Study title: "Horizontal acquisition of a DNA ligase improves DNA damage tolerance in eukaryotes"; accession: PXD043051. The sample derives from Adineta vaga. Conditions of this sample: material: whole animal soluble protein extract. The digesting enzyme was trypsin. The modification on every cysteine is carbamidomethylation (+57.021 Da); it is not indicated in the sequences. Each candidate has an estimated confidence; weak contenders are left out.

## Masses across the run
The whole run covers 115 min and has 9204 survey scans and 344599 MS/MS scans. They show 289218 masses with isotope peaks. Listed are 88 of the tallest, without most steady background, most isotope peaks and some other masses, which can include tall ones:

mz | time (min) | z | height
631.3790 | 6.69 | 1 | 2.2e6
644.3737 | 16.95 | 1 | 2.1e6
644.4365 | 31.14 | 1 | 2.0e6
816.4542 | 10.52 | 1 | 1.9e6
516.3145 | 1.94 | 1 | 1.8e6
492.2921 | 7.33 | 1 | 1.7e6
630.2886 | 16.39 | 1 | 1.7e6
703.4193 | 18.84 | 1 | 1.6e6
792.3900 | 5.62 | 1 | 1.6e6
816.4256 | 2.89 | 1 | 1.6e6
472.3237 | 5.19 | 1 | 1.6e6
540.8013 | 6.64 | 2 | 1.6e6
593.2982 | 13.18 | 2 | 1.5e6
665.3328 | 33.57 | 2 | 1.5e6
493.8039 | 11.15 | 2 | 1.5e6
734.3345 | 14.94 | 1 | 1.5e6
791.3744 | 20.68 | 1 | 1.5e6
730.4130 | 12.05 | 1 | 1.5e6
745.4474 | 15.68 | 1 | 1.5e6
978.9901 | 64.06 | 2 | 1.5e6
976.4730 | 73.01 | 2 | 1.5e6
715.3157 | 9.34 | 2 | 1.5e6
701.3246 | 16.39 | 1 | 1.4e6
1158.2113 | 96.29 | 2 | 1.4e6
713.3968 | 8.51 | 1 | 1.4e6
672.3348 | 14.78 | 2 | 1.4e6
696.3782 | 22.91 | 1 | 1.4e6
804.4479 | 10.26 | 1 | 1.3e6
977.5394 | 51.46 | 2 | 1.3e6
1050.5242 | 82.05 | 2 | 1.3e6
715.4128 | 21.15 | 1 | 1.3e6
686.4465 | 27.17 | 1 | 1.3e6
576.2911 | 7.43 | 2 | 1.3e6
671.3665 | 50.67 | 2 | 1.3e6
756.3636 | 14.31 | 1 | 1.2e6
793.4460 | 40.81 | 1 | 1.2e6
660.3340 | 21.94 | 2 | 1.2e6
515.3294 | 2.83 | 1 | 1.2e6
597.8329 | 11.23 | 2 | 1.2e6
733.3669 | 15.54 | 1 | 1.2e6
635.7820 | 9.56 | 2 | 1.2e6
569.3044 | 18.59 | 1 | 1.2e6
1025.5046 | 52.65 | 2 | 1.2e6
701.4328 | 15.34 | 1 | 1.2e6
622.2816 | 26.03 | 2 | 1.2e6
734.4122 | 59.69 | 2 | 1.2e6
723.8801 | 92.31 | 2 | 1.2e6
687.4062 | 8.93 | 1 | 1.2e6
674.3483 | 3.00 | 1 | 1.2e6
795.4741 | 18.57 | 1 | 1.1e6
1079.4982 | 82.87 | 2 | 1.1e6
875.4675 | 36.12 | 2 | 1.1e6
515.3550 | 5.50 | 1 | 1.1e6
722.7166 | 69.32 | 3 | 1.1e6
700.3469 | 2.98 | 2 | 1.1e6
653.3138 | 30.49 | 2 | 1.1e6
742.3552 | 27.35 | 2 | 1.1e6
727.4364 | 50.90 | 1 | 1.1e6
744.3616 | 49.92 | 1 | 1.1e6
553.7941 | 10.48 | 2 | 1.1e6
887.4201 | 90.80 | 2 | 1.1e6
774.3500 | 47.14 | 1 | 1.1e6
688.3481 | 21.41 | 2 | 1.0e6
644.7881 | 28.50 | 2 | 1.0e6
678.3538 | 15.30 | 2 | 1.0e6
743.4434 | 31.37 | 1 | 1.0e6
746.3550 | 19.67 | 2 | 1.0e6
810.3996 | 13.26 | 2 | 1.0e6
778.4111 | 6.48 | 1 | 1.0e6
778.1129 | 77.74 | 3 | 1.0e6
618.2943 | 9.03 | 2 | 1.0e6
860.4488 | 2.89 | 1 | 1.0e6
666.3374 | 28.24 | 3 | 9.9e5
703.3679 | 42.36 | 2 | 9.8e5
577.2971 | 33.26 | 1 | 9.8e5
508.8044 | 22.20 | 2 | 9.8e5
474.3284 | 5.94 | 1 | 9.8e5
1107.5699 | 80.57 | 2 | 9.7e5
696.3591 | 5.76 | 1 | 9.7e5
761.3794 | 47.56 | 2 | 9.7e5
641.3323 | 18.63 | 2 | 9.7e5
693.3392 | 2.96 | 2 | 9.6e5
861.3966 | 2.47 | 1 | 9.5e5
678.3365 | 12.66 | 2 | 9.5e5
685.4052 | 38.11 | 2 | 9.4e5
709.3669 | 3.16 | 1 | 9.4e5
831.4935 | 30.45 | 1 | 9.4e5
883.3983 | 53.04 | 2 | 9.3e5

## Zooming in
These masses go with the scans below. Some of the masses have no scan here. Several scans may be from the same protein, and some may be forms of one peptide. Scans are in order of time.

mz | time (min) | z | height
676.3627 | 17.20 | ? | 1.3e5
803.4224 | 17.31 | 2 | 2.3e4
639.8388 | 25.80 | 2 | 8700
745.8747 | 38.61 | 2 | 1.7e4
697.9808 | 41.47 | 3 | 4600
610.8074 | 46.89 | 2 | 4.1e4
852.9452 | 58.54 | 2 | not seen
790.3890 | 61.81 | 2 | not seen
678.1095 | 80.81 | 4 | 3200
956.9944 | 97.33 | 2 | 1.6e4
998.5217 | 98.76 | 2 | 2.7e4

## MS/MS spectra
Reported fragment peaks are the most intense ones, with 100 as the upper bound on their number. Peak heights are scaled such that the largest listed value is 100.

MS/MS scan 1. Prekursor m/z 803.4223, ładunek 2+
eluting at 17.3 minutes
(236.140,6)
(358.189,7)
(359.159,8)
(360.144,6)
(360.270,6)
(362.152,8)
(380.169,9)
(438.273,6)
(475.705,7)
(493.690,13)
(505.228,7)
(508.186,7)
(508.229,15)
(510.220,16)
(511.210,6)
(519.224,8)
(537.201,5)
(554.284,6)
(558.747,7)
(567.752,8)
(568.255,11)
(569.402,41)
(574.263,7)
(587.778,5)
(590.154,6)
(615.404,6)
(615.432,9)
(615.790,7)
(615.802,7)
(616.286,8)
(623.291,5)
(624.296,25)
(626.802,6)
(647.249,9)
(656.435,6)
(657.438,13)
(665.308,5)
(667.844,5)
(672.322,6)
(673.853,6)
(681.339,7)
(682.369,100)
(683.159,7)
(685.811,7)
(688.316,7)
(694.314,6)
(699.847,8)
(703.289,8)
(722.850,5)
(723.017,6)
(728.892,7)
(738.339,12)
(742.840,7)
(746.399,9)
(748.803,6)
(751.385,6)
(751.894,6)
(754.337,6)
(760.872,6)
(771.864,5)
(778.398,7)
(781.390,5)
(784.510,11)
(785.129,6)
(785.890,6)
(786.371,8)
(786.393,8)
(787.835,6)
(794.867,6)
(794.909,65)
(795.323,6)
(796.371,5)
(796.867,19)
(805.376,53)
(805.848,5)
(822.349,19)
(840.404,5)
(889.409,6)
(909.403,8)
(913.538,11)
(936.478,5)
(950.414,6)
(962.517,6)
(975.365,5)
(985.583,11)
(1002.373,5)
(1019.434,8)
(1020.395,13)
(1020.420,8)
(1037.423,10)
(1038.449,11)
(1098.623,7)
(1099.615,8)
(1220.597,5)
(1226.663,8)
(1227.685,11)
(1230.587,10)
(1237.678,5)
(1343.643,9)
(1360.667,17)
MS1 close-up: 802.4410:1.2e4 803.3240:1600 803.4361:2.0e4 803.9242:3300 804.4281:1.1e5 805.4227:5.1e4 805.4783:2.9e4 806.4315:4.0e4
Interpreted peaks: 362.152 -> b3-H2O, 380.169 -> b3, 475.705 -> b8^2+, 508.229 -> b4, 510.220 -> b9-H2O^2+, 519.224 -> b9^2+, 558.747 -> b10-H2O^2+, 567.752 -> b10^2+, 569.402 -> y5, 615.790 -> b11-NH3^2+, 616.286 -> b11-NH3^2+ M+1, 624.296 -> b11^2+, 656.435 -> y6, 672.322 -> b12-NH3^2+, 673.853 -> y12-NH3^2+, 682.369 -> y12^2+, 746.399 -> y13^2+, 794.909 -> precursor-NH3^2+, 822.349 -> b7, 913.538 -> y8, 950.414 -> b8, 1019.434 -> b9-H2O, 1020.420 -> b9-NH3, 1037.423 -> b9, 1098.623 -> y10, 1226.663 -> y11, 1343.643 -> b12-NH3, 1360.667 -> b12
Likeliest peptide: NQHQNAEQSPLIVK
Confidence: 99%
Protein: C2H2-type domain-containing protein (XAT740_LOCUS42645, A0A815WM26, Adineta ricciae)

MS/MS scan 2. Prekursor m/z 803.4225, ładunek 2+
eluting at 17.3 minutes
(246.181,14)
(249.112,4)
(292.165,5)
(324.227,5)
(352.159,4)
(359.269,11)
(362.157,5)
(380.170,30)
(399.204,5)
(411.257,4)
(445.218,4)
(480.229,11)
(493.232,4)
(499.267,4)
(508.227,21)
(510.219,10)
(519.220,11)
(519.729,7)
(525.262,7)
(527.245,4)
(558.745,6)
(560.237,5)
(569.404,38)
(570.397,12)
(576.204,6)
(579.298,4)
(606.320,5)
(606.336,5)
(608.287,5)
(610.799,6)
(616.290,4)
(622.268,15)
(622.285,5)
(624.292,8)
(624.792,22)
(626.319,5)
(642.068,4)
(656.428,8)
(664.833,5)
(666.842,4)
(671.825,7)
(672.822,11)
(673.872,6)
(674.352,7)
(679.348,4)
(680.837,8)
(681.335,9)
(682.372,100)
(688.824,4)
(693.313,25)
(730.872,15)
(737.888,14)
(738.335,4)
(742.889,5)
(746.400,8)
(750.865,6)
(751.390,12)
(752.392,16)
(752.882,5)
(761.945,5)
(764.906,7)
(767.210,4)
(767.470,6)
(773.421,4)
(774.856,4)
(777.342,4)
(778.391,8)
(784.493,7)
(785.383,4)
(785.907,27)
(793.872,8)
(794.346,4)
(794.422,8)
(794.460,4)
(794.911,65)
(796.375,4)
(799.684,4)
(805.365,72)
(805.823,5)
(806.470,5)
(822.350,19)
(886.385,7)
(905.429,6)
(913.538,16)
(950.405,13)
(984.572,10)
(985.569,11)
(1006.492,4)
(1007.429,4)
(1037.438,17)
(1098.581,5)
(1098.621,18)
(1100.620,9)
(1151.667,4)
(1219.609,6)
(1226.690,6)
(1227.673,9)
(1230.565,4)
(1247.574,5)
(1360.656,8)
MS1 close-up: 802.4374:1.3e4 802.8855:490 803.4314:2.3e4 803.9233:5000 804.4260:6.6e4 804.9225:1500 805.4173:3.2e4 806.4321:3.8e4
The same precursor as scan 1 and at about the same time. Recurring here: scan 1's b12, y5, y6, y8, y10, y11, y12^2+ and y13^2+.
Interpreted peaks: 246.181 -> y2, 324.227 -> internal PLI, 359.269 -> y3, 362.157 -> b3-H2O, 380.170 -> b3, 411.257 -> internal SPLI, 480.229 -> a4, 508.227 -> b4, 510.219 -> b9-H2O^2+, 519.220 -> b9^2+, 558.745 -> b10-H2O^2+, 569.404 -> y5, 622.268 -> b5, 624.292 -> b11^2+, 656.428 -> y6, 671.825 -> b12-H2O^2+, 680.837 -> b12^2+, 681.335 -> b12^2+ M+1, 682.372 -> y12^2+, 693.313 -> b6, 737.888 -> y13-NH3^2+, 746.400 -> y13^2+, 767.470 -> y7-NH3, 784.493 -> y7, 794.422 -> precursor-H2O^2+, 794.911 -> precursor-NH3^2+, 822.350 -> b7, 913.538 -> y8, 950.405 -> b8, 984.572 -> y9, 985.569 -> y9 M+1, 1037.438 -> b9, 1098.621 -> y10, 1226.690 -> y11, 1230.565 -> b11-NH3, 1247.574 -> b11, 1360.656 -> b12
Likeliest peptide: NQHQNAEQSPLIVK
Confidence: 99%
Protein: C2H2-type domain-containing protein (XAT740_LOCUS42645, A0A815WM26, Adineta ricciae)

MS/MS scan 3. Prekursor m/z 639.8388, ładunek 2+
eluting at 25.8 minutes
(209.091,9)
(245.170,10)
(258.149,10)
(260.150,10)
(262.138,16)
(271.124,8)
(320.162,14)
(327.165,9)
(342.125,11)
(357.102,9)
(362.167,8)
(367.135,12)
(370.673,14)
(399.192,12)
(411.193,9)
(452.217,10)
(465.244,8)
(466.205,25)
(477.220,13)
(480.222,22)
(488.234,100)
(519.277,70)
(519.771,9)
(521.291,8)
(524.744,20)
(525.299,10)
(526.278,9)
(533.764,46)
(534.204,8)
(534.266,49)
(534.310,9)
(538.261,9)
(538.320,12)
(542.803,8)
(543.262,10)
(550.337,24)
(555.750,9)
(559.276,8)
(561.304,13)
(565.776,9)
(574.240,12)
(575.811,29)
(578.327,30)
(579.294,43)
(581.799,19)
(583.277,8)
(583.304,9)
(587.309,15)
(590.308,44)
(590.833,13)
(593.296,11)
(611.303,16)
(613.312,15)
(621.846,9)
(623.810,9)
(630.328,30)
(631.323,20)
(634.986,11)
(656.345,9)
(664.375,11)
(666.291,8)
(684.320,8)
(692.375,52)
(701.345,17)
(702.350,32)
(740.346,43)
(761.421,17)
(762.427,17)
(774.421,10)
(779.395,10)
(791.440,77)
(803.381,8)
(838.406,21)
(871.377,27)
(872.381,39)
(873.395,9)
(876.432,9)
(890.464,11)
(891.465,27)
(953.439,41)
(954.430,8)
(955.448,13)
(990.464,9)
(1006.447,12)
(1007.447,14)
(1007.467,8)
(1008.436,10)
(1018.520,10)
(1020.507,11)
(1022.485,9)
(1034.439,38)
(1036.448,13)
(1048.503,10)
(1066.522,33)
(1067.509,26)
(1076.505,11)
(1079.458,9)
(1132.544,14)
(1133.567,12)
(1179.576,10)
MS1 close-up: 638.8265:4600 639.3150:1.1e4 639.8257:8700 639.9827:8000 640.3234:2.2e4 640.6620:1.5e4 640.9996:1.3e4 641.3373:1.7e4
Interpreted peaks: 262.138 -> y2, 367.135 -> internal DHN, 411.193 -> y7-NH3^2+, 466.205 -> internal DHNV, 477.220 -> y8^2+, 480.222 -> internal LDHN, 488.234 -> y4, 533.764 -> y9^2+, 534.266 -> y9^2+ M+1, 550.337 -> a5, 578.327 -> b5, 581.799 -> y10-NH3^2+, 587.309 -> y5, 590.308 -> y10^2+, 631.323 -> precursor-NH3^2+, 664.375 -> a6, 684.320 -> y6-NH3, 692.375 -> b6, 701.345 -> y6, 774.421 -> b7-NH3, 791.440 -> b7, 838.406 -> y7, 953.439 -> y8, 1048.503 -> y9-H2O, 1066.522 -> y9, 1132.544 -> b10
Likeliest peptide: VLLDHNVPEDK
Confidence: 99%
Protein: a variant or close relative of Uridine kinase (QVE165_LOCUS32625, A0A815FG44, Adineta steineri)

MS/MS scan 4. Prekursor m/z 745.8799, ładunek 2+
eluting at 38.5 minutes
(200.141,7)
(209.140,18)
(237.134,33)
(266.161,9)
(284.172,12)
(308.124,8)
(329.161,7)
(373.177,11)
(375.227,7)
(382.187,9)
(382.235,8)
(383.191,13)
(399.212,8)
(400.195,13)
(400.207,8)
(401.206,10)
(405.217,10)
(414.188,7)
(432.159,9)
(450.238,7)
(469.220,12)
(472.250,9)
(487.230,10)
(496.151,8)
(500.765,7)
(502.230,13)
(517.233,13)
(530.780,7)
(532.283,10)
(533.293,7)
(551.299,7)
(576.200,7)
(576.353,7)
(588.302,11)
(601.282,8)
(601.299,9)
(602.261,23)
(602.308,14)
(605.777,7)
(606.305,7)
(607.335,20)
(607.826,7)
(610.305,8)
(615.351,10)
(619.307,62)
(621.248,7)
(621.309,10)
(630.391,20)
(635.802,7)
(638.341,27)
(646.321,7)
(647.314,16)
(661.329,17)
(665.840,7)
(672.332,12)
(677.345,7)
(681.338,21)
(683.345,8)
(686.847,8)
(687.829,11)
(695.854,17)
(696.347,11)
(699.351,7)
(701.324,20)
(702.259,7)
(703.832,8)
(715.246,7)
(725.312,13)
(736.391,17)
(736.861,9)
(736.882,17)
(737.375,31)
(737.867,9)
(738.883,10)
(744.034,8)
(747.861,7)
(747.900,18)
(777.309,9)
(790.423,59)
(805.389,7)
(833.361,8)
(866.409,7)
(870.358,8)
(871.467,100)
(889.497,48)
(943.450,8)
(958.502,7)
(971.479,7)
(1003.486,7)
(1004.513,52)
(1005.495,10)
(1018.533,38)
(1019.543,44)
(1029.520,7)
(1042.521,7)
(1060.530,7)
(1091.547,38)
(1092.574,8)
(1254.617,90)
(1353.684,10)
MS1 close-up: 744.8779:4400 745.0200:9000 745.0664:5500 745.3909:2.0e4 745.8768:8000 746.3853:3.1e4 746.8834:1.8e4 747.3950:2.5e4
Interpreted peaks: 209.140 -> a2, 237.134 -> b2, 382.187 -> b3-H2O, 400.195 -> b3, 469.220 -> b4-H2O, 487.230 -> b4, 602.261 -> b5, 619.307 -> y11-NH3^2+, 630.391 -> y6, 677.345 -> y12^2+, 701.324 -> b6, 736.861 -> precursor-H2O^2+, 790.423 -> y7, 871.467 -> y8-H2O, 889.497 -> y8, 1004.513 -> y9, 1091.547 -> y10, 1254.617 -> y11, 1353.684 -> y12
Likeliest peptide: HVYSDVCGVSIVR
Confidence: 99%
Protein: Uridine kinase (QVE165_LOCUS32625, A0A815FG44, Adineta steineri)

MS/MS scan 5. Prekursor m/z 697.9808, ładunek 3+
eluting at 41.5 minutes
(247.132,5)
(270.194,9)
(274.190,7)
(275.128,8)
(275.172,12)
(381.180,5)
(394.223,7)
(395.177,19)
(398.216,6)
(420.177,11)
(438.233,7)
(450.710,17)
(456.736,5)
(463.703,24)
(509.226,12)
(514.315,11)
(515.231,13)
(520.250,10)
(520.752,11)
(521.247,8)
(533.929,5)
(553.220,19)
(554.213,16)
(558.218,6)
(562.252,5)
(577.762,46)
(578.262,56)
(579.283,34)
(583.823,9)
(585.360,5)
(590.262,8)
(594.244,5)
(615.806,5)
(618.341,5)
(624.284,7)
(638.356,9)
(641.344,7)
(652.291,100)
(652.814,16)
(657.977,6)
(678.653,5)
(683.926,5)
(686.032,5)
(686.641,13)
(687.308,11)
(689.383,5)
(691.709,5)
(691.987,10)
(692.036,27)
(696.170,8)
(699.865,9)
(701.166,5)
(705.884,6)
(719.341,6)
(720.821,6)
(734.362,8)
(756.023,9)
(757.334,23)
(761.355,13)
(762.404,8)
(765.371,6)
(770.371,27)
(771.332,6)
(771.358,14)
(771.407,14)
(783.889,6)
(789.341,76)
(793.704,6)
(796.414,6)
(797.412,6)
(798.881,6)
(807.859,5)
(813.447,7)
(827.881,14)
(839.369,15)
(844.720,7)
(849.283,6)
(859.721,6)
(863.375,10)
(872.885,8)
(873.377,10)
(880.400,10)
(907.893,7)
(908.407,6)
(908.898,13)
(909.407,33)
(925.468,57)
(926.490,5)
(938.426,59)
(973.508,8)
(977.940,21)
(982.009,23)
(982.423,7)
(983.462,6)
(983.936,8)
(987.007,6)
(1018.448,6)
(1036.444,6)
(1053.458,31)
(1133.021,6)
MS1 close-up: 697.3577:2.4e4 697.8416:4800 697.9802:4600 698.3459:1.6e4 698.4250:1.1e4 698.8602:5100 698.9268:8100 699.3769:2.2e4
Interpreted peaks: 247.132 -> a2, 275.128 -> b2, 395.177 -> b6^2+, 420.177 -> b3-H2O, 463.703 -> b7^2+, 520.250 -> b8^2+, 520.752 -> b8^2+ M+1, 553.220 -> b4, 562.252 -> y5-NH3, 577.762 -> b9^2+, 578.262 -> b9^2+ M+1, 579.283 -> y5, 652.291 -> b5, 691.987 -> precursor-H2O^3+, 720.821 -> y12^2+, 757.334 -> b12^2+, 761.355 -> y13-H2O^2+, 770.371 -> y13^2+, 771.332 -> b6-H2O, 789.341 -> b6, 807.859 -> b13^2+, 827.881 -> y14^2+, 863.375 -> b14-H2O^2+, 907.893 -> b15^2+, 908.407 -> b7-H2O, 909.407 -> y15^2+, 938.426 -> y8, 977.940 -> y16^2+, 1036.444 -> y9-NH3, 1053.458 -> y9
Likeliest peptide: HHYDVHHIDPFDTEAMK
Confidence: 99%
Protein: C2H2-type domain-containing protein (XAT740_LOCUS42645, A0A815WM26, Adineta ricciae)

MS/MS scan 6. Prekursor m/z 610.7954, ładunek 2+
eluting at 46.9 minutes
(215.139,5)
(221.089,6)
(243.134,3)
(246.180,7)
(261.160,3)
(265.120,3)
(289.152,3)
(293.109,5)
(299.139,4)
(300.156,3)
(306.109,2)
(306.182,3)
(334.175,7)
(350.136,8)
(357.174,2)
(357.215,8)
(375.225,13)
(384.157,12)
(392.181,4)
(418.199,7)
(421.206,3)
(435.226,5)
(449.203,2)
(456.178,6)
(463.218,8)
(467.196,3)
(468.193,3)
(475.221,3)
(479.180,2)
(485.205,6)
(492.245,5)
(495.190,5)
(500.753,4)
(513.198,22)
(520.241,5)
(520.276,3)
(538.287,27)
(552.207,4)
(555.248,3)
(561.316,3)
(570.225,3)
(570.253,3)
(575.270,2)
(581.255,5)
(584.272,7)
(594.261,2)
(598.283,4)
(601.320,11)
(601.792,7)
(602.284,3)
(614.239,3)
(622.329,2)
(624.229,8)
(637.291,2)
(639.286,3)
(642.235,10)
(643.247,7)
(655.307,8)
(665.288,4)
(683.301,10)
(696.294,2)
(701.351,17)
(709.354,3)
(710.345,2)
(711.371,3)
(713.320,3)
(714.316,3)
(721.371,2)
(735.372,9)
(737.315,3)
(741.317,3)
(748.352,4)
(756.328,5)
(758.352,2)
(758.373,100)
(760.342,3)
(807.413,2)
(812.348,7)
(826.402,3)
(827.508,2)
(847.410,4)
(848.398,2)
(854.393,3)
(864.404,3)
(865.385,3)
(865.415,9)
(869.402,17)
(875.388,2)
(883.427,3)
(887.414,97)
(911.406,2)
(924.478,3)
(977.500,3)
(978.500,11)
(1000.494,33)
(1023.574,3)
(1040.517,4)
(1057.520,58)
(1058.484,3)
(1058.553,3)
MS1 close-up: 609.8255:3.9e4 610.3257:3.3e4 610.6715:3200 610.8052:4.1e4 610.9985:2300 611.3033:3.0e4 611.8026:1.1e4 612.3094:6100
Interpreted peaks: 215.139 -> internal LE-CO, 221.089 -> b2, 243.134 -> internal LE, 246.180 -> y2, 300.156 -> internal GLE, 306.182 -> a3, 334.175 -> b3, 350.136 -> internal EGY, 357.174 -> internal GLEG, 357.215 -> y3-H2O, 375.225 -> y3, 384.157 -> internal GYY, 392.181 -> internal YEV, 435.226 -> a4, 456.178 -> internal YYE, 463.218 -> b4, 492.245 -> y8-NH3^2+, 500.753 -> y8^2+, 513.198 -> internal EGYY, 520.241 -> b5, 520.276 -> y4-H2O, 538.287 -> y4, 555.248 -> internal YYEV, 601.792 -> precursor-H2O^2+, 602.284 -> precursor-NH3^2+, 655.307 -> a6, 665.288 -> b6-H2O, 683.301 -> b6, 701.351 -> y5, 758.373 -> y6, 869.402 -> y7-H2O, 887.414 -> y7, 1000.494 -> y8, 1057.520 -> y9
Likeliest peptide: YGLEGYYEVK
Confidence: 75%
Other possibilities: something unlisted (prob. 25%)
Protein: Aldehyde dehydrogenase domain-containing protein (JYZ213_LOCUS16033, A0A814GVB5, Adineta steineri), if the peptide is right

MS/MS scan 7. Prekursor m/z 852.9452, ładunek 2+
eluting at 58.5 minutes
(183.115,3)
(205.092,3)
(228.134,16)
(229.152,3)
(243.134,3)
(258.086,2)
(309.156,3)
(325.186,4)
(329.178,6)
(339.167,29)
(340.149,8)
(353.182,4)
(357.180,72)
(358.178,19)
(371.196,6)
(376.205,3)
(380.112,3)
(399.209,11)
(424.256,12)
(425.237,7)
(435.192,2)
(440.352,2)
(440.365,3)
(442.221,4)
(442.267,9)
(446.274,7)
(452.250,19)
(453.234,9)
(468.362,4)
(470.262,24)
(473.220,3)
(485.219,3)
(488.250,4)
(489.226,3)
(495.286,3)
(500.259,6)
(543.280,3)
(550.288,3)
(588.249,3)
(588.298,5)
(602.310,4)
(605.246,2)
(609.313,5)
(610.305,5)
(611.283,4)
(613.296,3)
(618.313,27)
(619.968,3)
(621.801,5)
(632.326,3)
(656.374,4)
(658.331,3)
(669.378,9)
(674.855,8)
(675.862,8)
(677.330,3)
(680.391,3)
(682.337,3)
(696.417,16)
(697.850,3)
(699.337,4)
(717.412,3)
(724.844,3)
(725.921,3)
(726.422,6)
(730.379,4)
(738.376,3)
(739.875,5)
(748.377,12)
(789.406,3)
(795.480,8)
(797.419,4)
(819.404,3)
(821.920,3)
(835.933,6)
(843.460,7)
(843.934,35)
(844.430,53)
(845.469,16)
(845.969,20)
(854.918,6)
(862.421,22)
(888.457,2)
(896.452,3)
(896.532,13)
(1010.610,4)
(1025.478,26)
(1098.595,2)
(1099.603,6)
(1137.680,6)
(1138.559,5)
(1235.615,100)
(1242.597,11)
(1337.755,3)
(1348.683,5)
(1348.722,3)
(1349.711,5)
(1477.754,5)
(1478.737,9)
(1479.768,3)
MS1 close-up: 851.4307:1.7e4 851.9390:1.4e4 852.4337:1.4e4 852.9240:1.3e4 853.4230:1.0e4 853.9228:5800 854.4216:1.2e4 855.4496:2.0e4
Interpreted peaks: 228.134 -> b2, 243.134 -> internal EI, 329.178 -> a3, 339.167 -> b3-H2O, 340.149 -> b3-NH3, 357.180 -> b3, 399.209 -> y3, 442.267 -> a4, 452.250 -> b4-H2O, 453.234 -> b4-NH3, 470.262 -> b4, 488.250 -> internal PLYN, 500.259 -> y4, 550.288 -> b5-NH3, 609.313 -> y10-H2O^2+, 618.313 -> y10^2+, 674.855 -> y11^2+, 680.391 -> b6, 730.379 -> y12-H2O^2+, 748.377 -> y6, 843.460 -> b7, 843.934 -> precursor-H2O^2+, 844.430 -> precursor-NH3^2+, 862.421 -> y7, 1025.478 -> y8, 1138.559 -> y9, 1235.615 -> y10, 1348.683 -> y11, 1477.754 -> y12
Likeliest peptide: QVEIPLYNFTTHSR
Confidence: 99%
Protein: Uridine kinase (QVE165_LOCUS32625, A0A815FG44, Adineta steineri)

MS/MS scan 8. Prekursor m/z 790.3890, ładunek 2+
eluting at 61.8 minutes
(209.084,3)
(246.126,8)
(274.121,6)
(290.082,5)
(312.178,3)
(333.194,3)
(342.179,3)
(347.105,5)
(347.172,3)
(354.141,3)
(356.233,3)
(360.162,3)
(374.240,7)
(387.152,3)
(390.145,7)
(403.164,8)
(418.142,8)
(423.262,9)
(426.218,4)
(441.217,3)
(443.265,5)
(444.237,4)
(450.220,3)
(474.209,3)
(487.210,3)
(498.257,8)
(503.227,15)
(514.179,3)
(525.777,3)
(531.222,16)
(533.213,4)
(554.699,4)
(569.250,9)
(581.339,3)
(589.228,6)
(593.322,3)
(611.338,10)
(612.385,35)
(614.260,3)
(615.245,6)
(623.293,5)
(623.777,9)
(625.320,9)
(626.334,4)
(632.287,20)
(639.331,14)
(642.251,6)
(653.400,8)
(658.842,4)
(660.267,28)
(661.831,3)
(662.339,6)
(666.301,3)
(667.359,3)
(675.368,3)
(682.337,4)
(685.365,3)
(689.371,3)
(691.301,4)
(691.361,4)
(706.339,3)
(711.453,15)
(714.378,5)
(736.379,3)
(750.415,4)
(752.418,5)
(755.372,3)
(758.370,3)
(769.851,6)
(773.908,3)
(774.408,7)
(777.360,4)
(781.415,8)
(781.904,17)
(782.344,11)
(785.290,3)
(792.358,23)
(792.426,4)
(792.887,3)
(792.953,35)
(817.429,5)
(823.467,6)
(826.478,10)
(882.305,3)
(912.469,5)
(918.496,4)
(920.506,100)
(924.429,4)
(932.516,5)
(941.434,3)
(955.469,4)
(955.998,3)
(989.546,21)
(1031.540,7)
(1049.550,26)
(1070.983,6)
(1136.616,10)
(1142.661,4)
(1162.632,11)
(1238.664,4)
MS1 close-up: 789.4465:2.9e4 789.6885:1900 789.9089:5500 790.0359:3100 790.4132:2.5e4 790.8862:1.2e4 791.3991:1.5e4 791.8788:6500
Interpreted peaks: 390.145 -> a4, 403.164 -> internal ECL, 418.142 -> b4, 503.227 -> a5, 531.222 -> b5, 611.338 -> internal PALTEV, 639.331 -> y5, 642.251 -> b6-H2O, 660.267 -> b6, 661.831 -> y11^2+, 752.418 -> y6, 823.467 -> y7, 920.506 -> y8, 941.434 -> b9, 1031.540 -> y9-H2O, 1049.550 -> y9, 1162.632 -> y10
Likeliest peptide: AGECLEPALTEVYK
Confidence: 99%
Protein: Uridine kinase (QVE165_LOCUS32625, A0A815FG44, Adineta steineri)

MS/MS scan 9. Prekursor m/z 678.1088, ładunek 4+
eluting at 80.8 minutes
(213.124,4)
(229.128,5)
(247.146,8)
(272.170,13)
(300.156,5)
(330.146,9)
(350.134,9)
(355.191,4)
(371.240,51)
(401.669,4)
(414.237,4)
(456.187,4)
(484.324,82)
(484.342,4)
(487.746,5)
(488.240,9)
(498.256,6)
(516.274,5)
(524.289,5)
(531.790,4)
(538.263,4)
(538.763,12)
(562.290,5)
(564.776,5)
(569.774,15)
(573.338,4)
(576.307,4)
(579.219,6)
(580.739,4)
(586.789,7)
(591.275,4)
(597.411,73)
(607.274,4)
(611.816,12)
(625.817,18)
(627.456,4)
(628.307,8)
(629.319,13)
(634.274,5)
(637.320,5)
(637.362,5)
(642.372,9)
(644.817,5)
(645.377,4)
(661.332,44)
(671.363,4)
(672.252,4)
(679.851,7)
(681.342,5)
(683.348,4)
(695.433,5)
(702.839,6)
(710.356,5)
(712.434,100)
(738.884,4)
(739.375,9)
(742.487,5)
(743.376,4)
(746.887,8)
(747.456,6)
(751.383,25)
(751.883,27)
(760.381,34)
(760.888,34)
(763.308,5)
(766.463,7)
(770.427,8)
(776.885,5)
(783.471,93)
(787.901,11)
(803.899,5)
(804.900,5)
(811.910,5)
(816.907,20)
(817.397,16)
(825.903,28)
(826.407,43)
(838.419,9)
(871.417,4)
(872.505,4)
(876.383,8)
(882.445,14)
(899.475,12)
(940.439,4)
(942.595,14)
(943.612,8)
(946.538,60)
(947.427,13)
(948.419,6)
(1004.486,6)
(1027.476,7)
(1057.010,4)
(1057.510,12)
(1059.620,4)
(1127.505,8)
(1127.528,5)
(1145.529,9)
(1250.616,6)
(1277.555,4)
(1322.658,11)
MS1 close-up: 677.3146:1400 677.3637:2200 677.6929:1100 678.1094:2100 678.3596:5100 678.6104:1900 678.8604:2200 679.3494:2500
Interpreted peaks: 247.146 -> b2, 272.170 -> y2, 300.156 -> internal ADL, 330.146 -> internal PTM, 350.134 -> internal YAD, 371.240 -> y3, 484.324 -> y4, 579.219 -> internal YDHY, 597.411 -> y5, 625.817 -> b10^2+, 661.332 -> b11^2+, 712.434 -> y6, 751.383 -> b13-H2O^2+, 751.883 -> b13-H2O^2+ M+1, 760.381 -> b13^2+, 760.888 -> b13^2+ M+1, 763.308 -> internal PSYDHY, 783.471 -> y7, 817.397 -> b14-NH3^2+, 825.903 -> b14^2+, 826.407 -> b14^2+ M+1, 882.445 -> b15^2+, 946.538 -> y8, 1057.010 -> b18^2+, 1059.620 -> y9, 1250.616 -> b10
Likeliest peptide: FVKPSYDHYIAPTMIYADLIVPR
Confidence: 99%
Protein: a variant or close relative of Uridine kinase (QVE165_LOCUS32625, A0A815FG44, Adineta steineri)

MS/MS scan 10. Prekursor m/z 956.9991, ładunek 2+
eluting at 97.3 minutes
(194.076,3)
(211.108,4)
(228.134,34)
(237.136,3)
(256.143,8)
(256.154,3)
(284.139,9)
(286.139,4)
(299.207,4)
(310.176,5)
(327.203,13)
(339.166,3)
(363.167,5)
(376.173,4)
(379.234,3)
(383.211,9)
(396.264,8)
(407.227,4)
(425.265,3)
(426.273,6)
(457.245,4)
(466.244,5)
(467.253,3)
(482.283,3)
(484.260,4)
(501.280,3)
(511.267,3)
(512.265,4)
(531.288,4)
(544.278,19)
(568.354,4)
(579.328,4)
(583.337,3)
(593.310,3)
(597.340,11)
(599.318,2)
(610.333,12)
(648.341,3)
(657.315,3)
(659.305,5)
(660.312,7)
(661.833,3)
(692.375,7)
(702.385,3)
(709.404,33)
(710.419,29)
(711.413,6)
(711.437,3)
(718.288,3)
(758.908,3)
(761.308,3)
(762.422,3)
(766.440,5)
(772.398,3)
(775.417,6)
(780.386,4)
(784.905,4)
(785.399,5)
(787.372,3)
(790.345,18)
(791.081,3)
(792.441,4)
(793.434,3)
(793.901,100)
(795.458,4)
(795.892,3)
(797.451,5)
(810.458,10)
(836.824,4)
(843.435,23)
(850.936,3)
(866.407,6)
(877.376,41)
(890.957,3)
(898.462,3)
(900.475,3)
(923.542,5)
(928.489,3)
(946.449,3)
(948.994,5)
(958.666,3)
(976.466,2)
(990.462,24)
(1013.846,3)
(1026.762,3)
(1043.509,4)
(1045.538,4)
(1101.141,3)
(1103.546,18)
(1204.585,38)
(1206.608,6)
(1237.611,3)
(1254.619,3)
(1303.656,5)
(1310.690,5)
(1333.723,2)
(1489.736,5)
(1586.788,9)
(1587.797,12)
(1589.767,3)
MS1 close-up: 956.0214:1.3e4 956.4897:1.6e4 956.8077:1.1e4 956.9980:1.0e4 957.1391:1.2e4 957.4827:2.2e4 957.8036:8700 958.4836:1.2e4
Interpreted peaks: 211.108 -> b2-NH3, 228.134 -> b2, 256.143 -> internal PW-CO, 284.139 -> internal PW, 299.207 -> a3, 310.176 -> y2, 327.203 -> b3, 383.211 -> internal VPW, 407.227 -> b4-NH3, 457.245 -> y3, 544.278 -> y4, 593.310 -> b5-NH3, 597.340 -> internal PWVTL, 610.333 -> b5, 659.305 -> y5, 692.375 -> b6-NH3, 709.404 -> b6, 790.345 -> y6, 792.441 -> b7-H2O, 793.901 -> y13^2+, 810.458 -> b7, 843.435 -> y14^2+, 877.376 -> y7, 923.542 -> b8, 990.462 -> y8, 1103.546 -> y9, 1204.585 -> y10, 1303.656 -> y11, 1489.736 -> y12, 1586.788 -> y13, 1587.797 -> y13 M+1
Likeliest peptide: LNVPWVTLLSMDSFYK
Confidence: 99%
Protein: Uridine kinase (QVE165_LOCUS32625, A0A815FG44, Adineta steineri)

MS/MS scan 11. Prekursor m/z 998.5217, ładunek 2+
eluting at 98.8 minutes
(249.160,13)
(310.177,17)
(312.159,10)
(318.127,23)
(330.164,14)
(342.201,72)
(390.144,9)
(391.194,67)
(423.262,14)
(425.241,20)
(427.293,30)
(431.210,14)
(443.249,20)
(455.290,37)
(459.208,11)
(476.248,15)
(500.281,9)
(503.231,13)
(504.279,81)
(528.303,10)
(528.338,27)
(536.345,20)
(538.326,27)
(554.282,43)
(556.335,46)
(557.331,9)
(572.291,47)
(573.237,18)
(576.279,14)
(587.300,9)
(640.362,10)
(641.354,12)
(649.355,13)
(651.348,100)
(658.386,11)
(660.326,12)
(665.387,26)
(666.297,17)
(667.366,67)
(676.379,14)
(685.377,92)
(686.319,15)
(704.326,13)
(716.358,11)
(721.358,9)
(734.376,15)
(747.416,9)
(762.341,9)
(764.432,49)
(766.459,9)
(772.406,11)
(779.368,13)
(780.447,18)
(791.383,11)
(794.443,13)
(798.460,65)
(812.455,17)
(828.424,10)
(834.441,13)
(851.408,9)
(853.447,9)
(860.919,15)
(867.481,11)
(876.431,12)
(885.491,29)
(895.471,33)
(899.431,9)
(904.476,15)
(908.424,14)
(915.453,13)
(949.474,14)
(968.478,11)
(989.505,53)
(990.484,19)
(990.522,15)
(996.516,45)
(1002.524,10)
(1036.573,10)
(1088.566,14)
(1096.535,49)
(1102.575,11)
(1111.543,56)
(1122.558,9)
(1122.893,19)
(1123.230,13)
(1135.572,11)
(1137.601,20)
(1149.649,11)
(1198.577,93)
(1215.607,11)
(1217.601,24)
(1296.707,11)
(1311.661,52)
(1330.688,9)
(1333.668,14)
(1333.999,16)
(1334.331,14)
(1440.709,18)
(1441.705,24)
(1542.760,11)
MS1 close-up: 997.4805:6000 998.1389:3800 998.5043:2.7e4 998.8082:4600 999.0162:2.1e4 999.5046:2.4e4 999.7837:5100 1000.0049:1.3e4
Interpreted peaks: 312.159 -> internal DIT-H2O, 330.164 -> internal DIT, 342.201 -> b3, 391.194 -> y3, 427.293 -> a4, 443.249 -> internal LDIT, 455.290 -> b4, 459.208 -> internal DITE, 504.279 -> y4, 528.338 -> a5, 538.326 -> b5-H2O, 556.335 -> b5, 651.348 -> y5, 667.366 -> b6-H2O, 685.377 -> b6, 764.432 -> y6, 780.447 -> b7-H2O, 798.460 -> b7, 876.431 -> y15-H2O^2+, 1198.577 -> y10, 1311.661 -> y11, 1440.709 -> y12, 1441.705 -> y12 M+1
Likeliest peptide: LLDITELGETM[Oxidation]IFLSER
Confidence: 99%
Protein: Uncharacterized protein (BJG266_LOCUS34536, A0A816A9Q6, Adineta steineri)
Probably mixed in: YLSGMNLEEFFEIIYK (2+, m/z 998.50): 310.177 -> y2, 423.262 -> y3, 536.345 -> y4, 665.387 -> y5, 666.297 -> b6, 812.455 -> y6, 908.424 -> b8, 1088.566 -> y8, 1330.688 -> y10

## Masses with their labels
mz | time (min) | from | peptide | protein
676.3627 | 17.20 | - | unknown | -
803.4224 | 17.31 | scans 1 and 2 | NQHQNAEQSPLIVK | C2H2-type domain-containing protein (A0A815WM26)
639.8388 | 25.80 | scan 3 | VLLDHNVPEDK | a variant or close relative of Uridine kinase (A0A815FG44)
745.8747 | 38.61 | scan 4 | HVYSDVCGVSIVR | Uridine kinase (A0A815FG44)
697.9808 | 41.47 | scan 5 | HHYDVHHIDPFDTEAMK | C2H2-type domain-containing protein (A0A815WM26)
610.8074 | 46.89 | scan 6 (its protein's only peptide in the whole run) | YGLEGYYEVK (uncertain) | Aldehyde dehydrogenase domain-containing protein (A0A814GVB5), if the peptide is right (rests on one peptide)
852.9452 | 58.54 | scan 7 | QVEIPLYNFTTHSR | Uridine kinase (A0A815FG44)
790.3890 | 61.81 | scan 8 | AGECLEPALTEVYK | Uridine kinase (A0A815FG44)
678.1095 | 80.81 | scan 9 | FVKPSYDHYIAPTMIYADLIVPR | a variant or close relative of Uridine kinase (A0A815FG44)
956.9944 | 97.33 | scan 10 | LNVPWVTLLSMDSFYK | Uridine kinase (A0A815FG44)
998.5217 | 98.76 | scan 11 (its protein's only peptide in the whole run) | LLDITELGETM[Oxidation]IFLSER | Uncharacterized protein (A0A816A9Q6) (rests on one peptide)

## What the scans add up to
- Scans 1, 2 and 5: 2 peptides of C2H2-type domain-containing protein (XAT740_LOCUS42645, A0A815WM26, Adineta ricciae). These scans cover residues 31-47 and 93-106 of its 223 residues.
- Scans 3, 4, 7, 8, 9 and 10: 6 peptides of Uridine kinase (QVE165_LOCUS32625, A0A815FG44, Adineta steineri) or of its close relatives.